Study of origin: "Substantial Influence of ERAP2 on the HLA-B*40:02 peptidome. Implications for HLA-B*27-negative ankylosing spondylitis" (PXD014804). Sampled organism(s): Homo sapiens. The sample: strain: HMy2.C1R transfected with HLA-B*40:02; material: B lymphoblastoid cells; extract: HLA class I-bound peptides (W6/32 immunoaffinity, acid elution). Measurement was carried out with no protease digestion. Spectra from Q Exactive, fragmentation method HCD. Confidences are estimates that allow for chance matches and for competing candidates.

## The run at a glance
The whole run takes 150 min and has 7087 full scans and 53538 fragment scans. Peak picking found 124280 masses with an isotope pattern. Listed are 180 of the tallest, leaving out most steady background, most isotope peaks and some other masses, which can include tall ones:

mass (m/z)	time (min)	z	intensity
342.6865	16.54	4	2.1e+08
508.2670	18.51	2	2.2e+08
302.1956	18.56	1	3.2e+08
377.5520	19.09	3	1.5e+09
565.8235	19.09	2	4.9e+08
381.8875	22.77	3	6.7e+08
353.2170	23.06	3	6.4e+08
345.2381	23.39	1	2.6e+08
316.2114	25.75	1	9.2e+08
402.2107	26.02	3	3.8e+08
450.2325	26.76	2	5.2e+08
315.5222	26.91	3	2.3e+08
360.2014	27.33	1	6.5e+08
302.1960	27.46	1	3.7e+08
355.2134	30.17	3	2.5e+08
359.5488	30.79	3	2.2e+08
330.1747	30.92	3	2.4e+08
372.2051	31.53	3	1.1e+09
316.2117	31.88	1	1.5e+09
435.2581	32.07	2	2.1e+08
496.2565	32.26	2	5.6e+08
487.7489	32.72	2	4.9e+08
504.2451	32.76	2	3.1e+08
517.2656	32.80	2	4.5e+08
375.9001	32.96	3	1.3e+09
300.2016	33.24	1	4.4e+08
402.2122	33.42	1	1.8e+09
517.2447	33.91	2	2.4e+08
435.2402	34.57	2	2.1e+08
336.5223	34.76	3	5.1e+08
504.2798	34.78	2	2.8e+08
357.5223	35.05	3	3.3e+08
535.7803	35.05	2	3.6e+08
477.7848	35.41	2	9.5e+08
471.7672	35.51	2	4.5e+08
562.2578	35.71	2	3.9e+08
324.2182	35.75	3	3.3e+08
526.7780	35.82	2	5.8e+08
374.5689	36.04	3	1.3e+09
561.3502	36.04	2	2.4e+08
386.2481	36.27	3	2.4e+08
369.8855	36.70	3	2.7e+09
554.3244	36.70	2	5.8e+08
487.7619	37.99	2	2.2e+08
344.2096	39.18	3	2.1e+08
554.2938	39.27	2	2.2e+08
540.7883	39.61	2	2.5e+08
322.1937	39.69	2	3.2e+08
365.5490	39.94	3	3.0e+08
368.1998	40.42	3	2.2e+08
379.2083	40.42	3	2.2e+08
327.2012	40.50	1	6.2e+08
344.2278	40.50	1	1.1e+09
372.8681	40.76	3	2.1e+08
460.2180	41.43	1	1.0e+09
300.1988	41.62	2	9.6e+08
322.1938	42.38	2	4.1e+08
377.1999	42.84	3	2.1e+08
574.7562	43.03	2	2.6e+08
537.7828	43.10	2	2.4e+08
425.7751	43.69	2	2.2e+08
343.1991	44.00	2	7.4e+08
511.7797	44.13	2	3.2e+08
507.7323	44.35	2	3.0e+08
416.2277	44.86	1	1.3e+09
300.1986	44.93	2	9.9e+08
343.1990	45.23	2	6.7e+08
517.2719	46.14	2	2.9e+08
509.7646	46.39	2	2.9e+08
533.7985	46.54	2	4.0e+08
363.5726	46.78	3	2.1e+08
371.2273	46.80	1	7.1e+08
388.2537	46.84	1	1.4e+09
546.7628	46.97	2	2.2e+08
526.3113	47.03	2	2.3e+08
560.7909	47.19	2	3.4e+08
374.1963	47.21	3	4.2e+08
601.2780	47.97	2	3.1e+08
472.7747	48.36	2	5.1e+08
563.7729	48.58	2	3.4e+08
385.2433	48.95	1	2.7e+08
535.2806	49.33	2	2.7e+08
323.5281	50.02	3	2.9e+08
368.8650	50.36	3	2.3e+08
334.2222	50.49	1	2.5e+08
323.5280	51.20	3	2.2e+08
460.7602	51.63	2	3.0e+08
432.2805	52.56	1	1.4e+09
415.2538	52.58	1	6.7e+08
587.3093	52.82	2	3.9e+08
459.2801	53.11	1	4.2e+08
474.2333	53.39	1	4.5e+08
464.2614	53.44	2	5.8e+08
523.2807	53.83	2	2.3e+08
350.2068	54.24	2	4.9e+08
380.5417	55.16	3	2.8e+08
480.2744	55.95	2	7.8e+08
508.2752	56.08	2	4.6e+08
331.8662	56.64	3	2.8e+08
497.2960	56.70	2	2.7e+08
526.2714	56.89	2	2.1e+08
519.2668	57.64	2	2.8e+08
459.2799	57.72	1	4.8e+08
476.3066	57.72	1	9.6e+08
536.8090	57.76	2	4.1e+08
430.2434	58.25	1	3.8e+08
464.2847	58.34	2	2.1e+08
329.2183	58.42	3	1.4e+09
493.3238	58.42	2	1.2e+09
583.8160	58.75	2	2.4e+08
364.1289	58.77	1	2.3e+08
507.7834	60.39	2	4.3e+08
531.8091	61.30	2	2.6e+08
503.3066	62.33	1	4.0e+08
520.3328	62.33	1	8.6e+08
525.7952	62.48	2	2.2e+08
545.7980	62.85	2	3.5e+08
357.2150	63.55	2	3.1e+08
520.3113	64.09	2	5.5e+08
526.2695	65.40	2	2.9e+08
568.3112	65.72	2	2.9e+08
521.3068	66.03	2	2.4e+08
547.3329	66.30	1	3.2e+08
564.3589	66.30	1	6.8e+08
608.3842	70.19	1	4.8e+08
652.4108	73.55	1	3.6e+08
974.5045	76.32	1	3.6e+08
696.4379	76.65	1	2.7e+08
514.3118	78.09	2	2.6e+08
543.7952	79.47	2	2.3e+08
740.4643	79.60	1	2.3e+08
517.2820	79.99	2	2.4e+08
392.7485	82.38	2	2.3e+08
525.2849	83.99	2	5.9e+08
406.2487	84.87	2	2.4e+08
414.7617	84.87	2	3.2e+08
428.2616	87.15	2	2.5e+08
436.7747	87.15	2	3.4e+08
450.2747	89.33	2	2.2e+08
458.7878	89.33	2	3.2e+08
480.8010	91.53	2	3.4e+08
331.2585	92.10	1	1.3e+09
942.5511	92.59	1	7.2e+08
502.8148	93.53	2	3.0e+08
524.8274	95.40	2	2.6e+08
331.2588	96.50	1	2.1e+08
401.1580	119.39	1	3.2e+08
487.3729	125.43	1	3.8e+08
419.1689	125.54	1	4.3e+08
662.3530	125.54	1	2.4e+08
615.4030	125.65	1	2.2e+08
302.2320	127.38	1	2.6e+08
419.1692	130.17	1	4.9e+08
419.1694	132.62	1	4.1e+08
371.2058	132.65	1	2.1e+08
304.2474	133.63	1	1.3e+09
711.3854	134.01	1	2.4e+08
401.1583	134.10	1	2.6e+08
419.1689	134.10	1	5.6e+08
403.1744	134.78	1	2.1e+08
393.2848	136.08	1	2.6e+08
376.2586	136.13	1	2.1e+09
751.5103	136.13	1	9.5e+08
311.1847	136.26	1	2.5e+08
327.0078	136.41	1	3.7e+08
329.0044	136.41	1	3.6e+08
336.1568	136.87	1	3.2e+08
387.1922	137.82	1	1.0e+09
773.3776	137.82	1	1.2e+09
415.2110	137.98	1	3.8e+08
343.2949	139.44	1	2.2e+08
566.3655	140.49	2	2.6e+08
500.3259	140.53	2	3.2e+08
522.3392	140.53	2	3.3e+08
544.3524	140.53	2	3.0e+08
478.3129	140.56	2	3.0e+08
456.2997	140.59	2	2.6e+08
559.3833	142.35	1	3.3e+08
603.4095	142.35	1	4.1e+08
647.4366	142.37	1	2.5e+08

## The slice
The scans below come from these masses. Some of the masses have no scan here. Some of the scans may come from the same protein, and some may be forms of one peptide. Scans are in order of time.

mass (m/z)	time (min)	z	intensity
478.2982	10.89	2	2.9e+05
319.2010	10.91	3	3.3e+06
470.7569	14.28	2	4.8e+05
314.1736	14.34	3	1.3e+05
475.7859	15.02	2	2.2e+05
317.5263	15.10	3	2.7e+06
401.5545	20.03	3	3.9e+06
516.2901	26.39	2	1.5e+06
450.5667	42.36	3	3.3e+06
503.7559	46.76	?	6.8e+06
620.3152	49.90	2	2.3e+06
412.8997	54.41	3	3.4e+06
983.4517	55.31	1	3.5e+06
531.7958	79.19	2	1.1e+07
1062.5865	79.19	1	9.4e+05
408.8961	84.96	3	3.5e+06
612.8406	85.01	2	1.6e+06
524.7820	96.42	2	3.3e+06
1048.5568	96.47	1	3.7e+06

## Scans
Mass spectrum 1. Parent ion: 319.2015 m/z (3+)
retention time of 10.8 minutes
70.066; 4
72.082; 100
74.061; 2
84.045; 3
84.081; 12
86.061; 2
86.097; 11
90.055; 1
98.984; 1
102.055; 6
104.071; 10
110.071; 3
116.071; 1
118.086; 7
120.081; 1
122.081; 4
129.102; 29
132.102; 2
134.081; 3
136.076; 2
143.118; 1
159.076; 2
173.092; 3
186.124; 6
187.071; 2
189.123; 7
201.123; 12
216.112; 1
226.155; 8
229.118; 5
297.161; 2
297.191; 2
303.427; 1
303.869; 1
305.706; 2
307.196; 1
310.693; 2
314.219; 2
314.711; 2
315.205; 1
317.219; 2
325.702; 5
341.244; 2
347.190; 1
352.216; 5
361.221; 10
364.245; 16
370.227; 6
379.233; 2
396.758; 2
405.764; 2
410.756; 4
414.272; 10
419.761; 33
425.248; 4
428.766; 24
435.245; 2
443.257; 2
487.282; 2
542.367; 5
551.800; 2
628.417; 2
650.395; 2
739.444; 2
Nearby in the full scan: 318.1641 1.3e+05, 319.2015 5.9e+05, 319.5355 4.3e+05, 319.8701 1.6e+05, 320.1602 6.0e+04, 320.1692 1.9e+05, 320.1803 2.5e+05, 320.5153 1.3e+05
Fragment matches:
y(1)	118.09
y(2)	189.12
y(3)	317.22
y(4)	414.27
y(5)	542.37
y(7)(2+)	364.25
y(8)(2+)	428.77
b(2)	229.12
b(8)(2+)	419.76
b(8)-H2O(2+)	410.76
a(2)	201.12
internal EG-CO	159.08
internal GK	186.12
internal EG	187.07
internal KP	226.16
internal PKA	297.19
internal GKK	314.22
Imm-P	70.07
Imm-V	72.08
Imm-E-H2O	84.05
Imm-K-NH3	84.08
Imm-E	102.06
Ranked matches:
1) VEGKKPKAV, probability 99%
Protein: PR domain zinc finger protein 2 (PRDM2, Q13029)

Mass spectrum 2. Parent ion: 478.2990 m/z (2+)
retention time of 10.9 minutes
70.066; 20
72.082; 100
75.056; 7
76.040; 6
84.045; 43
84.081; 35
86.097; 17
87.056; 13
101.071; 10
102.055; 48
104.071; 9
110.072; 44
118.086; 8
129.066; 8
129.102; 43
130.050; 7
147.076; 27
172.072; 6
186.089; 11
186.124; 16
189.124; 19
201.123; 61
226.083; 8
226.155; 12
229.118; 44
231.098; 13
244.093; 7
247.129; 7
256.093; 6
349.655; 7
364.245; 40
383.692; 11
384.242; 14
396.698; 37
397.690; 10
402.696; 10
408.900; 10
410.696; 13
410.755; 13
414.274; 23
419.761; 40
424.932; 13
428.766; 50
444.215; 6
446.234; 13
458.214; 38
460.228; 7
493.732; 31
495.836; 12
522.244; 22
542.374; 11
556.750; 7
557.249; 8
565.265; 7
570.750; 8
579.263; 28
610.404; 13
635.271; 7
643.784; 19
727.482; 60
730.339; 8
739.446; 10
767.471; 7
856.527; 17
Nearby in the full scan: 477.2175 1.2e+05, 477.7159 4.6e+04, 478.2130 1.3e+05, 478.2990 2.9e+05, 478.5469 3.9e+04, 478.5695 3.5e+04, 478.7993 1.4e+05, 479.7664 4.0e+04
Same neutral mass as scan 1, in a different charge state and at about the same time. The peaks in common include that scan's b(2), b(8)(2+), y(1), y(2), y(4), y(7)(2+) and y(8)(2+).
Fragment matches:
y(1)	118.09
y(2)	189.12
y(4)	414.27
y(7)	727.48
y(7)(2+)	364.25
y(8)	856.53
y(8)(2+)	428.77
b(2)	229.12
b(7)	767.47
b(7)(2+)	384.24
b(8)(2+)	419.76
b(8)-H2O(2+)	410.76
a(2)	201.12
internal GK	186.12
internal KP	226.16
Imm-P	70.07
Imm-V	72.08
Imm-E-H2O	84.05
Imm-K-NH3	84.08
Imm-E	102.06
Ranked matches:
1) VEGKKPKAV, probability 99%
Protein: PR domain zinc finger protein 2 (PRDM2, Q13029)

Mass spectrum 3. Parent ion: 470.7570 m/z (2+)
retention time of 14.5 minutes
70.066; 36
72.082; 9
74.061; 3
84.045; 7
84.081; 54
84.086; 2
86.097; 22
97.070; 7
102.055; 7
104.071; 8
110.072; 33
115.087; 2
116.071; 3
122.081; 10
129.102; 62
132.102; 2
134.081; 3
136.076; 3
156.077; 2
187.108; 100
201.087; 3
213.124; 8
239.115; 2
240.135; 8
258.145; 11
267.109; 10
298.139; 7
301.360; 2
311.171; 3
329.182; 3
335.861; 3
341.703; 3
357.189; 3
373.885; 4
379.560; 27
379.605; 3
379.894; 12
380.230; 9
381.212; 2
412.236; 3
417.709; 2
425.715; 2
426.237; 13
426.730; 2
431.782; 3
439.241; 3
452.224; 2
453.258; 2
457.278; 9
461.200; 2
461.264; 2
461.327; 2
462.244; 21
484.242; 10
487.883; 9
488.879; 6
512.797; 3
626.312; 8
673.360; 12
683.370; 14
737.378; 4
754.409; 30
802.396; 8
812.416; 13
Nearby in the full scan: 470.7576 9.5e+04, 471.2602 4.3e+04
Fragment matches:
y(2)	187.11
y(5)	484.24
y(8)	812.42
b(2)	258.15
b(3)	329.18
b(4)	457.28
b(6)	683.37
b(7)	754.41
b(8)(2+)	426.24
b(2)-H2O	240.14
b(3)-H2O	311.17
b(7)-NH3	737.38
p-NH3(2+)	462.24
internal EA	201.09
internal PEA	298.14
Imm-P	70.07
Imm-E-H2O	84.05
Imm-K-NH3	84.08
Imm-E	102.06
Ranked matches:
1) KEAKPEAPA, probability 99%
Protein: Breast carcinoma-amplified sequence 1 (BCAS1, O75363)

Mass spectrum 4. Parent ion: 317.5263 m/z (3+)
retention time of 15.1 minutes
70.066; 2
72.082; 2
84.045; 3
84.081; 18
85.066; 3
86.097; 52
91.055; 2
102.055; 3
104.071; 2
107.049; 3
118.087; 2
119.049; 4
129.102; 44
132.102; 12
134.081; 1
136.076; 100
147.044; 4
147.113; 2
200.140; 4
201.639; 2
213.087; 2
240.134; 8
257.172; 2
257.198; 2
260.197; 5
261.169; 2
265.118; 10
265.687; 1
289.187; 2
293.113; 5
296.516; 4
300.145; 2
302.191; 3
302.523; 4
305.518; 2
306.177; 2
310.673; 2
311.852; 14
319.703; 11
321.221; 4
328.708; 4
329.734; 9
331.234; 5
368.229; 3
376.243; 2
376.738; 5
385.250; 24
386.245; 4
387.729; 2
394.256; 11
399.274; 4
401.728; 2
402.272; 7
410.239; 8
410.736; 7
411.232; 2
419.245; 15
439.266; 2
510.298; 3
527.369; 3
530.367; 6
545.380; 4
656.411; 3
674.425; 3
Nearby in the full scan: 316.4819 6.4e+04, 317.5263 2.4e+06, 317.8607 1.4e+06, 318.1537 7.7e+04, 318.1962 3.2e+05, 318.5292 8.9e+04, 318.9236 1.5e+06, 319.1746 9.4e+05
Fragment matches:
y(1)	132.10
y(2)	260.20
y(3)	331.23
y(4)	402.27
y(4)(2+)	201.64
y(5)	530.37
y(5)(2+)	265.69
y(6)(2+)	329.73
y(7)(2+)	394.26
b(2)	293.11
b(5)(2+)	310.67
b(7)(2+)	410.24
y(5)-NH3(2+)	257.17
y(6)-NH3(2+)	321.22
b(7)-NH3(2+)	401.73
a(2)	265.12
p-NH3(3+)	311.85
internal KA	200.14
internal KK	257.20
internal KKAA	399.27
Imm-E-H2O	84.05
Imm-K-NH3	84.08
Imm-L/I	86.10
Imm-E	102.06
Imm-Y	136.08
Ranked matches:
1) YEKKAAKL, probability 99%
Protein: Nuclear autoantigen Sp-100 (SP100, P23497) (or a close relative)

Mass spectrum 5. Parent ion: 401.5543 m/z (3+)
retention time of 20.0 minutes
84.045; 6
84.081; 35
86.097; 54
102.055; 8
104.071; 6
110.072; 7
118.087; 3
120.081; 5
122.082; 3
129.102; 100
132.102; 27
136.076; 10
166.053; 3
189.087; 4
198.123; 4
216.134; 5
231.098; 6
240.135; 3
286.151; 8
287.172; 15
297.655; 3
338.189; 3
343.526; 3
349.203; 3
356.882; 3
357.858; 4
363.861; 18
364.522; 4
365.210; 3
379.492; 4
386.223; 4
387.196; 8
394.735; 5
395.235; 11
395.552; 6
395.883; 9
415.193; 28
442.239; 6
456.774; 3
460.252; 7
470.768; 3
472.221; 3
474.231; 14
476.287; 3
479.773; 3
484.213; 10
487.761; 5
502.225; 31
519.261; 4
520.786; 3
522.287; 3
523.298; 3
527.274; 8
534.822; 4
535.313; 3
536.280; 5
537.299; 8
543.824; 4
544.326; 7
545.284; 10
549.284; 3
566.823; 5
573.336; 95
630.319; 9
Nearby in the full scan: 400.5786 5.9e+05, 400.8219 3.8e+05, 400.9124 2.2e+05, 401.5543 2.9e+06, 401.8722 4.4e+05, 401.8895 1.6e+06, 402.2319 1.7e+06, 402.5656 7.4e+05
Fragment matches:
y(1)	132.10
y(4)	476.29
y(5)	573.34
y(5)(2+)	287.17
y(7)(2+)	394.74
b(2)	286.15
b(3)	415.19
b(4)	502.23
b(5)	630.32
b(7)(2+)	442.24
b(9)(2+)	536.28
y(7)-NH3(2+)	386.22
b(4)-H2O	484.21
b(9)-H2O(2+)	527.27
a(3)	387.20
a(4)	474.23
p-H2O(3+)	395.55
p-NH3(3+)	395.88
internal TS	189.09
internal SK-H2O	198.12
internal SK	216.13
Imm-E-H2O	84.05
Imm-K-NH3	84.08
Imm-L/I	86.10
Imm-E	102.06
Ranked matches:
1) REESKPRTSL, probability 99%
Protein: Breast carcinoma-amplified sequence 1 (BCAS1, O75363)

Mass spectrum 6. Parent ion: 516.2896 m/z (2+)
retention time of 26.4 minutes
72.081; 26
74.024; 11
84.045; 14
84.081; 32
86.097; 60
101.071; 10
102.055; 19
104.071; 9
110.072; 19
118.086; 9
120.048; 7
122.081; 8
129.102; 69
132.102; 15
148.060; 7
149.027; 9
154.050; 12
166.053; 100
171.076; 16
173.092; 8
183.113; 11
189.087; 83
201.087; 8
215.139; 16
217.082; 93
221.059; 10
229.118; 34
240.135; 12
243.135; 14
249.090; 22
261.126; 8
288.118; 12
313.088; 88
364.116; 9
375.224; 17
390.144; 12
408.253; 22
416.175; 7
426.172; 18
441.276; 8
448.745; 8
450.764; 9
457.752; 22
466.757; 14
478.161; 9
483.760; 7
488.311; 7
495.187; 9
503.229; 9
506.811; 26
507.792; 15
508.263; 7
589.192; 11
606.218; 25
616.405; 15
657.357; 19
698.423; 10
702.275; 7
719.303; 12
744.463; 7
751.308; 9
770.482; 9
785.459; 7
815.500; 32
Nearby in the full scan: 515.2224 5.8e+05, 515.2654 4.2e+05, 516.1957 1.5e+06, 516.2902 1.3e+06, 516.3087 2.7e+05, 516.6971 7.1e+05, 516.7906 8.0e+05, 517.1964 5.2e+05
Fragment matches:
y(1)	118.09
y(3)	375.22
y(4)	488.31
y(5)	616.41
y(6)	744.46
y(7)	815.50
y(7)(2+)	408.25
b(2)	217.08
b(3)	288.12
b(4)	416.18
b(6)	657.36
b(7)	785.46
b(8)(2+)	457.75
y(2)-H2O	229.12
b(8)-H2O(2+)	448.75
a(2)	189.09
Imm-V	72.08
Imm-E-H2O	84.05
Imm-K-NH3	84.08
Imm-L/I	86.10
Imm-Q	101.07
Imm-E	102.06
Ranked matches:
1) SEAQKIKEV, probability 99%
Protein: Probable ATP-dependent RNA helicase DDX10 (DDX10, Q13206)

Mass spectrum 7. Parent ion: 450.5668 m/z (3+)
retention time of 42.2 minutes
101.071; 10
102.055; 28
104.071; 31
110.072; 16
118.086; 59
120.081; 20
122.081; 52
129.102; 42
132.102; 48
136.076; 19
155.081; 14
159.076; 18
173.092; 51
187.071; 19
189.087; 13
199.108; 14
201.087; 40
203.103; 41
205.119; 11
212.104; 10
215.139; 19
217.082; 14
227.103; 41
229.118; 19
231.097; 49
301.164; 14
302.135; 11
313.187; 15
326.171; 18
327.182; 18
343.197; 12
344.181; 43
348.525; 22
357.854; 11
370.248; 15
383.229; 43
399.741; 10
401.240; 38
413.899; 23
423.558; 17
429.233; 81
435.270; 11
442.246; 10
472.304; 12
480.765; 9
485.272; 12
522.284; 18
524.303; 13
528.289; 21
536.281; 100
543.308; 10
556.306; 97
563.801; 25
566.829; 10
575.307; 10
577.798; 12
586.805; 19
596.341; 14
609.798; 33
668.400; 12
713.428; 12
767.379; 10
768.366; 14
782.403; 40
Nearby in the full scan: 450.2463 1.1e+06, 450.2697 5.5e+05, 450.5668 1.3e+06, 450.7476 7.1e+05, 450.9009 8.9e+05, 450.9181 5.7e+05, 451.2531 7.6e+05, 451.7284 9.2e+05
Fragment matches:
y(1)	132.10
y(9)(2+)	575.31
b(2)	201.09
b(3)	302.14
b(9)(2+)	536.28
b(10)(2+)	609.80
y(2)-CH4SO	215.14
y(3)-CH4SO	343.20
y(6)-CH4SO	713.43
y(9)-CH4SO(2+)	543.31
a(2)	173.09
p-CH4SO(3+)	429.23
Imm-Q	101.07
Imm-E	102.06
Ranked matches:
1) AETDRRTLQM(ox)L, probability 60%
2) something unlisted, probability 40%
Protein: NADH dehydrogenase [ubiquinone] 1 alpha subcomplex subunit 13 (NDUFA13, Q9P0J0), if the peptide is right

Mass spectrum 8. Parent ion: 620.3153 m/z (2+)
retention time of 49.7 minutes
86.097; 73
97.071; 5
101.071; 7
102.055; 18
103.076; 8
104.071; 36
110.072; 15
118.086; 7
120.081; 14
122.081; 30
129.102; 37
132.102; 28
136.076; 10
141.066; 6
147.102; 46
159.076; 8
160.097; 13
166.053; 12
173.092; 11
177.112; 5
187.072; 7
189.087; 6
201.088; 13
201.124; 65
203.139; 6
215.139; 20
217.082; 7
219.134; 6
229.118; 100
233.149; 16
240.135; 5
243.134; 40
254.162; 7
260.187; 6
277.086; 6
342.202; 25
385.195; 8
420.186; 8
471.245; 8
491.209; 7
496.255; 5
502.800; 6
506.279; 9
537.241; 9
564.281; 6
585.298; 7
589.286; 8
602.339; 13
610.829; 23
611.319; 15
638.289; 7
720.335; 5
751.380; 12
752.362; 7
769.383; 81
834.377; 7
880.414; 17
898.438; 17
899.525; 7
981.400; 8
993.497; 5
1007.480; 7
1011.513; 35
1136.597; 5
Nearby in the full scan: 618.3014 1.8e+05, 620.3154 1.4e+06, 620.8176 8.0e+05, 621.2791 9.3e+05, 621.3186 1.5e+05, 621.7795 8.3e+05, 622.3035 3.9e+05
Fragment matches:
y(1)	132.10
y(2)	233.15
y(5)	585.30
y(7)	769.38
y(7)(2+)	385.20
y(9)	1011.51
b(2)	229.12
b(3)	342.20
b(4)	471.25
b(9)	1007.48
y(2)-H2O	215.14
y(7)-H2O	751.38
y(7)-NH3	752.36
y(8)-H2O	880.41
y(9)-H2O	993.50
a(2)	201.12
internal EL	243.13
internal PSHSQ	537.24
internal PSHSQT	638.29
Imm-L/I	86.10
Imm-Q	101.07
Imm-E	102.06
Imm-H	110.07
Ranked matches:
1) VELEPSHSQTL, probability 99%
Protein: SUN domain-containing ossification factor (SUCO, Q9UBS9)

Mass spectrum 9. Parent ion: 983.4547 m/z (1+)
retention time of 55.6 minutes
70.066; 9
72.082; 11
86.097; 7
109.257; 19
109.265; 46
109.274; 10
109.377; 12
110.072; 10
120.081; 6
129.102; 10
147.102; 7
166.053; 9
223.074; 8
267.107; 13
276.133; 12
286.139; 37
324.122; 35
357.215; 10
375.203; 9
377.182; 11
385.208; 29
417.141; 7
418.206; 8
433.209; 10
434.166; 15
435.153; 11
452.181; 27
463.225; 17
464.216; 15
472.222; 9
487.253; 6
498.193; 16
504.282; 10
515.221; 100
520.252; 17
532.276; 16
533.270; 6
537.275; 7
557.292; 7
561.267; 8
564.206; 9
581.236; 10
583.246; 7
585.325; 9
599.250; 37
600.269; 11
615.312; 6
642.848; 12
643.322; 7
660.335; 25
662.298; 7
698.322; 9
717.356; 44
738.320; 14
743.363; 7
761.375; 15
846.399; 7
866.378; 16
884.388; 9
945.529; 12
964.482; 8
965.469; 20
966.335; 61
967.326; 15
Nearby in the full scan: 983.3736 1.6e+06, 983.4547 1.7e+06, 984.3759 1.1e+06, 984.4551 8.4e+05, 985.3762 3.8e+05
Fragment matches:
y(1)	166.05
y(2)	223.07
y(3)	324.12
y(4)	452.18
y(5)	599.25
y(6)	698.32
b(3)	286.14
b(4)	385.21
b(5)	532.28
b(6)	660.34
b(7)	761.38
y(4)-H2O	434.17
y(4)-NH3	435.15
y(5)-H2O	581.24
a(4)	357.22
a(5)	504.28
internal VFQ	375.20
internal FQT	377.18
Imm-V	72.08
Imm-F	120.08
Ranked matches:
1) GEVVFQTGM(ox), probability 99%
Protein: Multifunctional protein CAD (CAD, P27708)

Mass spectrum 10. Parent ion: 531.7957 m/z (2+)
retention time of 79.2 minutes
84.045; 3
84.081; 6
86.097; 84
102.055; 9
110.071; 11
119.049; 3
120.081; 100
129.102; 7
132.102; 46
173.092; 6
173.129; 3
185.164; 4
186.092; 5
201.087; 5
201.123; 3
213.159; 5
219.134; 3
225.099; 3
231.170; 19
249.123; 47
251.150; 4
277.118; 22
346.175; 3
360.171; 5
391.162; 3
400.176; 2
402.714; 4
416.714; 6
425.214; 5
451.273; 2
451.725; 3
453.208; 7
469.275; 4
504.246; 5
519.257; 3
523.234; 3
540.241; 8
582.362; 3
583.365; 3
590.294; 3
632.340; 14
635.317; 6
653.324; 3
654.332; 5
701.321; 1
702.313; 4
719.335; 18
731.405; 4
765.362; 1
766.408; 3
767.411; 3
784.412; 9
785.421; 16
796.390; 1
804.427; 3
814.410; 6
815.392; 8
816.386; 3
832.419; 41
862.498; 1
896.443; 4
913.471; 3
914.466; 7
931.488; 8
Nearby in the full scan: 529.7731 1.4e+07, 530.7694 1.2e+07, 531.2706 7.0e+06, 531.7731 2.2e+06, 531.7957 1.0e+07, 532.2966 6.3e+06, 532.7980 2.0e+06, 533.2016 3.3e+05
Fragment matches:
y(1)	132.10
y(2)	231.17
y(7)	862.50
b(2)	201.09
b(5)	590.29
b(6)	719.34
b(6)(2+)	360.17
b(7)	832.42
b(7)(2+)	416.71
b(8)	931.49
y(2)-H2O	213.16
b(4)-H2O	425.21
b(6)-H2O	701.32
b(6)-NH3	702.31
b(7)-H2O	814.41
b(7)-NH3	815.39
b(8)-H2O	913.47
b(8)-NH3	914.47
a(2)	173.09
a(7)	804.43
internal FE-CO	249.12
internal FE	277.12
internal NFE	391.16
internal NFEL	504.25
internal EKNF	519.26
Imm-E-H2O	84.05
Imm-K-NH3	84.08
Imm-L/I	86.10
Imm-E	102.06
Imm-F	120.08
Ranked matches:
1) AEKNFELVI, probability 99%
Protein: Multifunctional protein CAD (CAD, P27708)

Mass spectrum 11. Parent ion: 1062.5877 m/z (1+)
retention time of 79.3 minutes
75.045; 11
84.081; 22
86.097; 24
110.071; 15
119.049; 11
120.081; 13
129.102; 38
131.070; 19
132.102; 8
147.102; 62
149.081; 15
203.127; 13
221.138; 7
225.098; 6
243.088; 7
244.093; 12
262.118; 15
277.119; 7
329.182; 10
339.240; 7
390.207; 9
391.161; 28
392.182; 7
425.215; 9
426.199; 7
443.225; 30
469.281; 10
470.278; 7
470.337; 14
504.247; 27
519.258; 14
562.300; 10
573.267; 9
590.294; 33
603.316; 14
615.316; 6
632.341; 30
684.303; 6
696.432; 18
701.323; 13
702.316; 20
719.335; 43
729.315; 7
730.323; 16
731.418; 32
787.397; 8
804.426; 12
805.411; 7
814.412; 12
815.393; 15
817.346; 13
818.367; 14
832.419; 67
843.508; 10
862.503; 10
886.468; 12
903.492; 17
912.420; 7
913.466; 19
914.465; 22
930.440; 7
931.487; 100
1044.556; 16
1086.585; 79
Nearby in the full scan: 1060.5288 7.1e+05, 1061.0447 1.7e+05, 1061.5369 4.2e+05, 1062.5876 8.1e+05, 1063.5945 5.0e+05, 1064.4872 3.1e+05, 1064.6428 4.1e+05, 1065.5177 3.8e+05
Same neutral mass as scan 10, in a different charge state and at about the same time. The peaks in common include that scan's b(5), b(6), b(7), b(8), y(1) and y(7).
Fragment matches:
y(1)	132.10
y(7)	862.50
b(3)	329.18
b(4)	443.23
b(5)	590.29
b(6)	719.34
b(7)	832.42
b(8)	931.49
b(4)-H2O	425.22
b(4)-NH3	426.20
b(5)-NH3	573.27
b(6)-H2O	701.32
b(7)-H2O	814.41
b(7)-NH3	815.39
b(8)-NH3	914.47
a(5)	562.30
a(7)	804.43
a(8)	903.49
internal NF	262.12
internal FE	277.12
internal NFE	391.16
internal NFEL	504.25
internal EKNF	519.26
Imm-K-NH3	84.08
Imm-L/I	86.10
Imm-F	120.08
Ranked matches:
1) AEKNFELVI, probability 99%
Protein: Multifunctional protein CAD (CAD, P27708)

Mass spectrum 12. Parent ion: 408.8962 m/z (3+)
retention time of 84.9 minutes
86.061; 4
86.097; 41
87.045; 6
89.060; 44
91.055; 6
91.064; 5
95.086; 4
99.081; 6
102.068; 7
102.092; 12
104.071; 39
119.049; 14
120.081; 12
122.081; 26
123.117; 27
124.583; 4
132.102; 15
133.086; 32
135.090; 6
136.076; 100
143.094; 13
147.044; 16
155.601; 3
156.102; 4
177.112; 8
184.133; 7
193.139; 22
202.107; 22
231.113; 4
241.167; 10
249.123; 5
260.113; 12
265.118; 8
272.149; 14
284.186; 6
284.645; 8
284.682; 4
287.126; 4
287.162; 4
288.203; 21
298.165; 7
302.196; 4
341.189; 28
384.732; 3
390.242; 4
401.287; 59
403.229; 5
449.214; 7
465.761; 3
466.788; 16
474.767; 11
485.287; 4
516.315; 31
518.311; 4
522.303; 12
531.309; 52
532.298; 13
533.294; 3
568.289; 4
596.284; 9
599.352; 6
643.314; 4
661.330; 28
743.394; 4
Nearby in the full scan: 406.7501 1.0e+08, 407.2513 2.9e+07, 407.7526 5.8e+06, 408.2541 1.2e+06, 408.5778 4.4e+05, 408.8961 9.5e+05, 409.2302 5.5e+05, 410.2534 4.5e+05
Fragment matches:
y(1)	132.10
y(2)	288.20
y(3)	401.29
y(4)	516.32
y(7)(2+)	466.79
y(8)(2+)	531.31
b(3)	449.21
b(4)	596.28
y(8)-H2O(2+)	522.30
a(2)	265.12
a(4)	568.29
Imm-L/I	86.10
Imm-F	120.08
Imm-Y	136.08
Ranked matches:
1) YERFLDIRL, probability 99%
Protein: CTP synthase 1 (CTPS1, P17812)

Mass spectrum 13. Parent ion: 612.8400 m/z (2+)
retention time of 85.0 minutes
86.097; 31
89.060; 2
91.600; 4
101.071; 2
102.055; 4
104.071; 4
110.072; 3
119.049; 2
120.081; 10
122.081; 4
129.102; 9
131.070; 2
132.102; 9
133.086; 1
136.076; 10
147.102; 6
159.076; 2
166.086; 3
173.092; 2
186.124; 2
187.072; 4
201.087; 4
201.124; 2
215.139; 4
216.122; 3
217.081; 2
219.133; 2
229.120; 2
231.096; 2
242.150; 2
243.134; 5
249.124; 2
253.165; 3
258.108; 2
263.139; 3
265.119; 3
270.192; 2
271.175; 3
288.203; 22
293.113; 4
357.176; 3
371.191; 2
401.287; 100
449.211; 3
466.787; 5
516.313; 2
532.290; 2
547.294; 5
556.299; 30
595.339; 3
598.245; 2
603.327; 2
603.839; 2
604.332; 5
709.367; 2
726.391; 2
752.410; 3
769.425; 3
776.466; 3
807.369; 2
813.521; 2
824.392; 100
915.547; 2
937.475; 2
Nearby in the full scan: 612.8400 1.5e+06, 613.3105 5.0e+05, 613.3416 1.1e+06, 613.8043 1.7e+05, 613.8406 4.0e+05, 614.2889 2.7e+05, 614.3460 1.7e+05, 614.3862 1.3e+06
The same neutral mass as scan 12, at another charge and at about the same time. Shared peaks include that scan's b(3), y(1), y(2), y(3), y(4) and y(7)(2+).
Fragment matches:
y(1)	132.10
y(2)	288.20
y(3)	401.29
y(4)	516.31
y(6)	776.47
y(7)(2+)	466.79
b(2)	293.11
b(3)	449.21
b(5)	709.37
b(6)	824.39
b(7)	937.48
b(8)(2+)	547.29
y(2)-H2O	270.19
y(2)-NH3	271.18
y(7)-NH3	915.55
b(6)-NH3	807.37
a(2)	265.12
p-H2O(2+)	603.84
p-NH3(2+)	604.33
internal LD-CO	201.12
internal LD	229.12
internal RFLD	532.29
Imm-L/I	86.10
Imm-E	102.06
Imm-F	120.08
Imm-Y	136.08
Ranked matches:
1) YERFLDIRL, probability 99%
Protein: CTP synthase 1 (CTPS1, P17812)

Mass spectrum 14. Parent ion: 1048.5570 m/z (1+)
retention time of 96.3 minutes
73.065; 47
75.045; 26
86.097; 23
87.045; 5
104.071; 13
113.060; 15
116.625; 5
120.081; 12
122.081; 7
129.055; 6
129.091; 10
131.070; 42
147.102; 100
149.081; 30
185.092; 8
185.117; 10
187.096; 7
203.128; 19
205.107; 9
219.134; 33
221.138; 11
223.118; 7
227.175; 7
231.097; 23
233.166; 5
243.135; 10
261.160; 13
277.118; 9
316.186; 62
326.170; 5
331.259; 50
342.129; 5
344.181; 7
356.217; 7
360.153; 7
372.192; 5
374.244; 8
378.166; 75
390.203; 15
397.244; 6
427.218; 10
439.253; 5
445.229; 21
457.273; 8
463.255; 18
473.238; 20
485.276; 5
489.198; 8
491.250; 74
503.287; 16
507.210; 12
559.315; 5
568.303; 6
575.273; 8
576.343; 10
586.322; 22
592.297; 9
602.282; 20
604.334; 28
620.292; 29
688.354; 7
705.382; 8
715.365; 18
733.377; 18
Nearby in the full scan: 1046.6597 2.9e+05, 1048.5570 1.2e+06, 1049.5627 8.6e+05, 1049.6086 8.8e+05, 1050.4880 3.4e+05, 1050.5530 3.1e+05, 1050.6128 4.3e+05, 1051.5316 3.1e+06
Fragment matches:
y(2)	219.13
y(3)	316.19
y(4)	445.23
b(2)	231.10
b(3)	378.17
b(4)	491.25
b(5)	604.33
b(6)	733.38
y(4)-H2O	427.22
b(4)-H2O	473.24
b(5)-H2O	586.32
b(6)-H2O	715.37
a(4)	463.26
a(5)	576.34
a(6)	705.38
internal LIE	356.22
internal EFL-H2O	372.19
internal FLI	374.24
internal EFL	390.20
internal EFLI	503.29
Imm-L/I	86.10
Imm-F	120.08
Ranked matches:
1) TEFLIEPSL, probability 99%
Protein: Zinc finger protein Rlf (RLF, Q13129)

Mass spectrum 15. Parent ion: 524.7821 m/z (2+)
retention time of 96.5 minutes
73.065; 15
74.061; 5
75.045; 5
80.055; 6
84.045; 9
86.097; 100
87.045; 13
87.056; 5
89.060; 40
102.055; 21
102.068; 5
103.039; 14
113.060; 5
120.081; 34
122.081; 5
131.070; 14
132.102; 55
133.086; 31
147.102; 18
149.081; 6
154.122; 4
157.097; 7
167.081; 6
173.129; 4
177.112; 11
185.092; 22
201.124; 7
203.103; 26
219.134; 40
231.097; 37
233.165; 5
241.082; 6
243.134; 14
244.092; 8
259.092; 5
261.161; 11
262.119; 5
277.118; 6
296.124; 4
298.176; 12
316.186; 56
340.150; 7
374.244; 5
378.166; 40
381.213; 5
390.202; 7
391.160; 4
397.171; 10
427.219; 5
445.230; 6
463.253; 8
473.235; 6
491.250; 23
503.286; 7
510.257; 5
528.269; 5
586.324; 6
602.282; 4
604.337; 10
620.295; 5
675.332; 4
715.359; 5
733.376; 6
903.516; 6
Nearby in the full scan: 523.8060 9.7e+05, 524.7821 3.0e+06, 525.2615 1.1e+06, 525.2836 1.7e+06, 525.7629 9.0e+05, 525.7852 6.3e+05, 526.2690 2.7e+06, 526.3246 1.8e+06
Same neutral mass as scan 14, in a different charge state and at about the same time. Shared peaks include scan 14's b(2), b(3), b(4), b(5), b(6), y(2), y(3) and y(4).
Fragment matches:
y(1)	132.10
y(2)	219.13
y(3)	316.19
y(4)	445.23
b(2)	231.10
b(3)	378.17
b(4)	491.25
b(5)	604.34
b(6)	733.38
y(2)-H2O	201.12
y(3)-H2O	298.18
y(4)-H2O	427.22
b(4)-H2O	473.24
b(5)-H2O	586.32
b(6)-H2O	715.36
a(1)	74.06
a(2)	203.10
a(4)	463.25
internal PS-CO	157.10
internal PS-H2O	167.08
internal PS	185.09
internal FL-CO	233.17
internal IE	243.13
internal FL	261.16
internal EF	277.12
internal FLI	374.24
internal EFL	390.20
internal EFLI	503.29
Imm-E-H2O	84.05
Imm-L/I	86.10
Imm-E	102.06
Imm-F	120.08
Ranked matches:
1) TEFLIEPSL, probability 99%
Protein: Zinc finger protein Rlf (RLF, Q13129)

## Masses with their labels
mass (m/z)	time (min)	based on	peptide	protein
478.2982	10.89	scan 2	VEGKKPKAV	PRDM2
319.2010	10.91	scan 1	VEGKKPKAV	PRDM2
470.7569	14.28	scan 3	KEAKPEAPA	BCAS1
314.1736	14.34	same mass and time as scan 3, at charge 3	KEAKPEAPA	BCAS1
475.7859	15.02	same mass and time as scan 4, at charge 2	YEKKAAKL	SP100 (or a close relative)
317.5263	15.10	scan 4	YEKKAAKL	SP100 (or a close relative)
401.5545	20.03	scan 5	REESKPRTSL	BCAS1
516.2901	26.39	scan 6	SEAQKIKEV	DDX10
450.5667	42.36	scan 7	AETDRRTLQM(ox)L (uncertain)	NDUFA13, if the peptide is right
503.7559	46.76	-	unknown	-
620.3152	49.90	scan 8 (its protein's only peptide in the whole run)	VELEPSHSQTL	SUCO (rests on one peptide)
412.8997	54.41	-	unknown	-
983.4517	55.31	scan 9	GEVVFQTGM(ox)	CAD
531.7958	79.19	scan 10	AEKNFELVI	CAD
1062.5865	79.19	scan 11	AEKNFELVI	CAD
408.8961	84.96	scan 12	YERFLDIRL	CTPS1
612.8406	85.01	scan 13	YERFLDIRL	CTPS1
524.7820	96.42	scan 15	TEFLIEPSL	RLF
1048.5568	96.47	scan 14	TEFLIEPSL	RLF

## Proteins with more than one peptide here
- Scans 3 and 5: 2 peptides of Breast carcinoma-amplified sequence 1 (BCAS1, O75363). These scans cover residues 82-90 and 434-443 of its 584 residues.
- Scans 9, 10 and 11: 2 peptides of Multifunctional protein CAD (CAD, P27708). These scans cover residues 25-33 and 1385-1393 of its 2225 residues.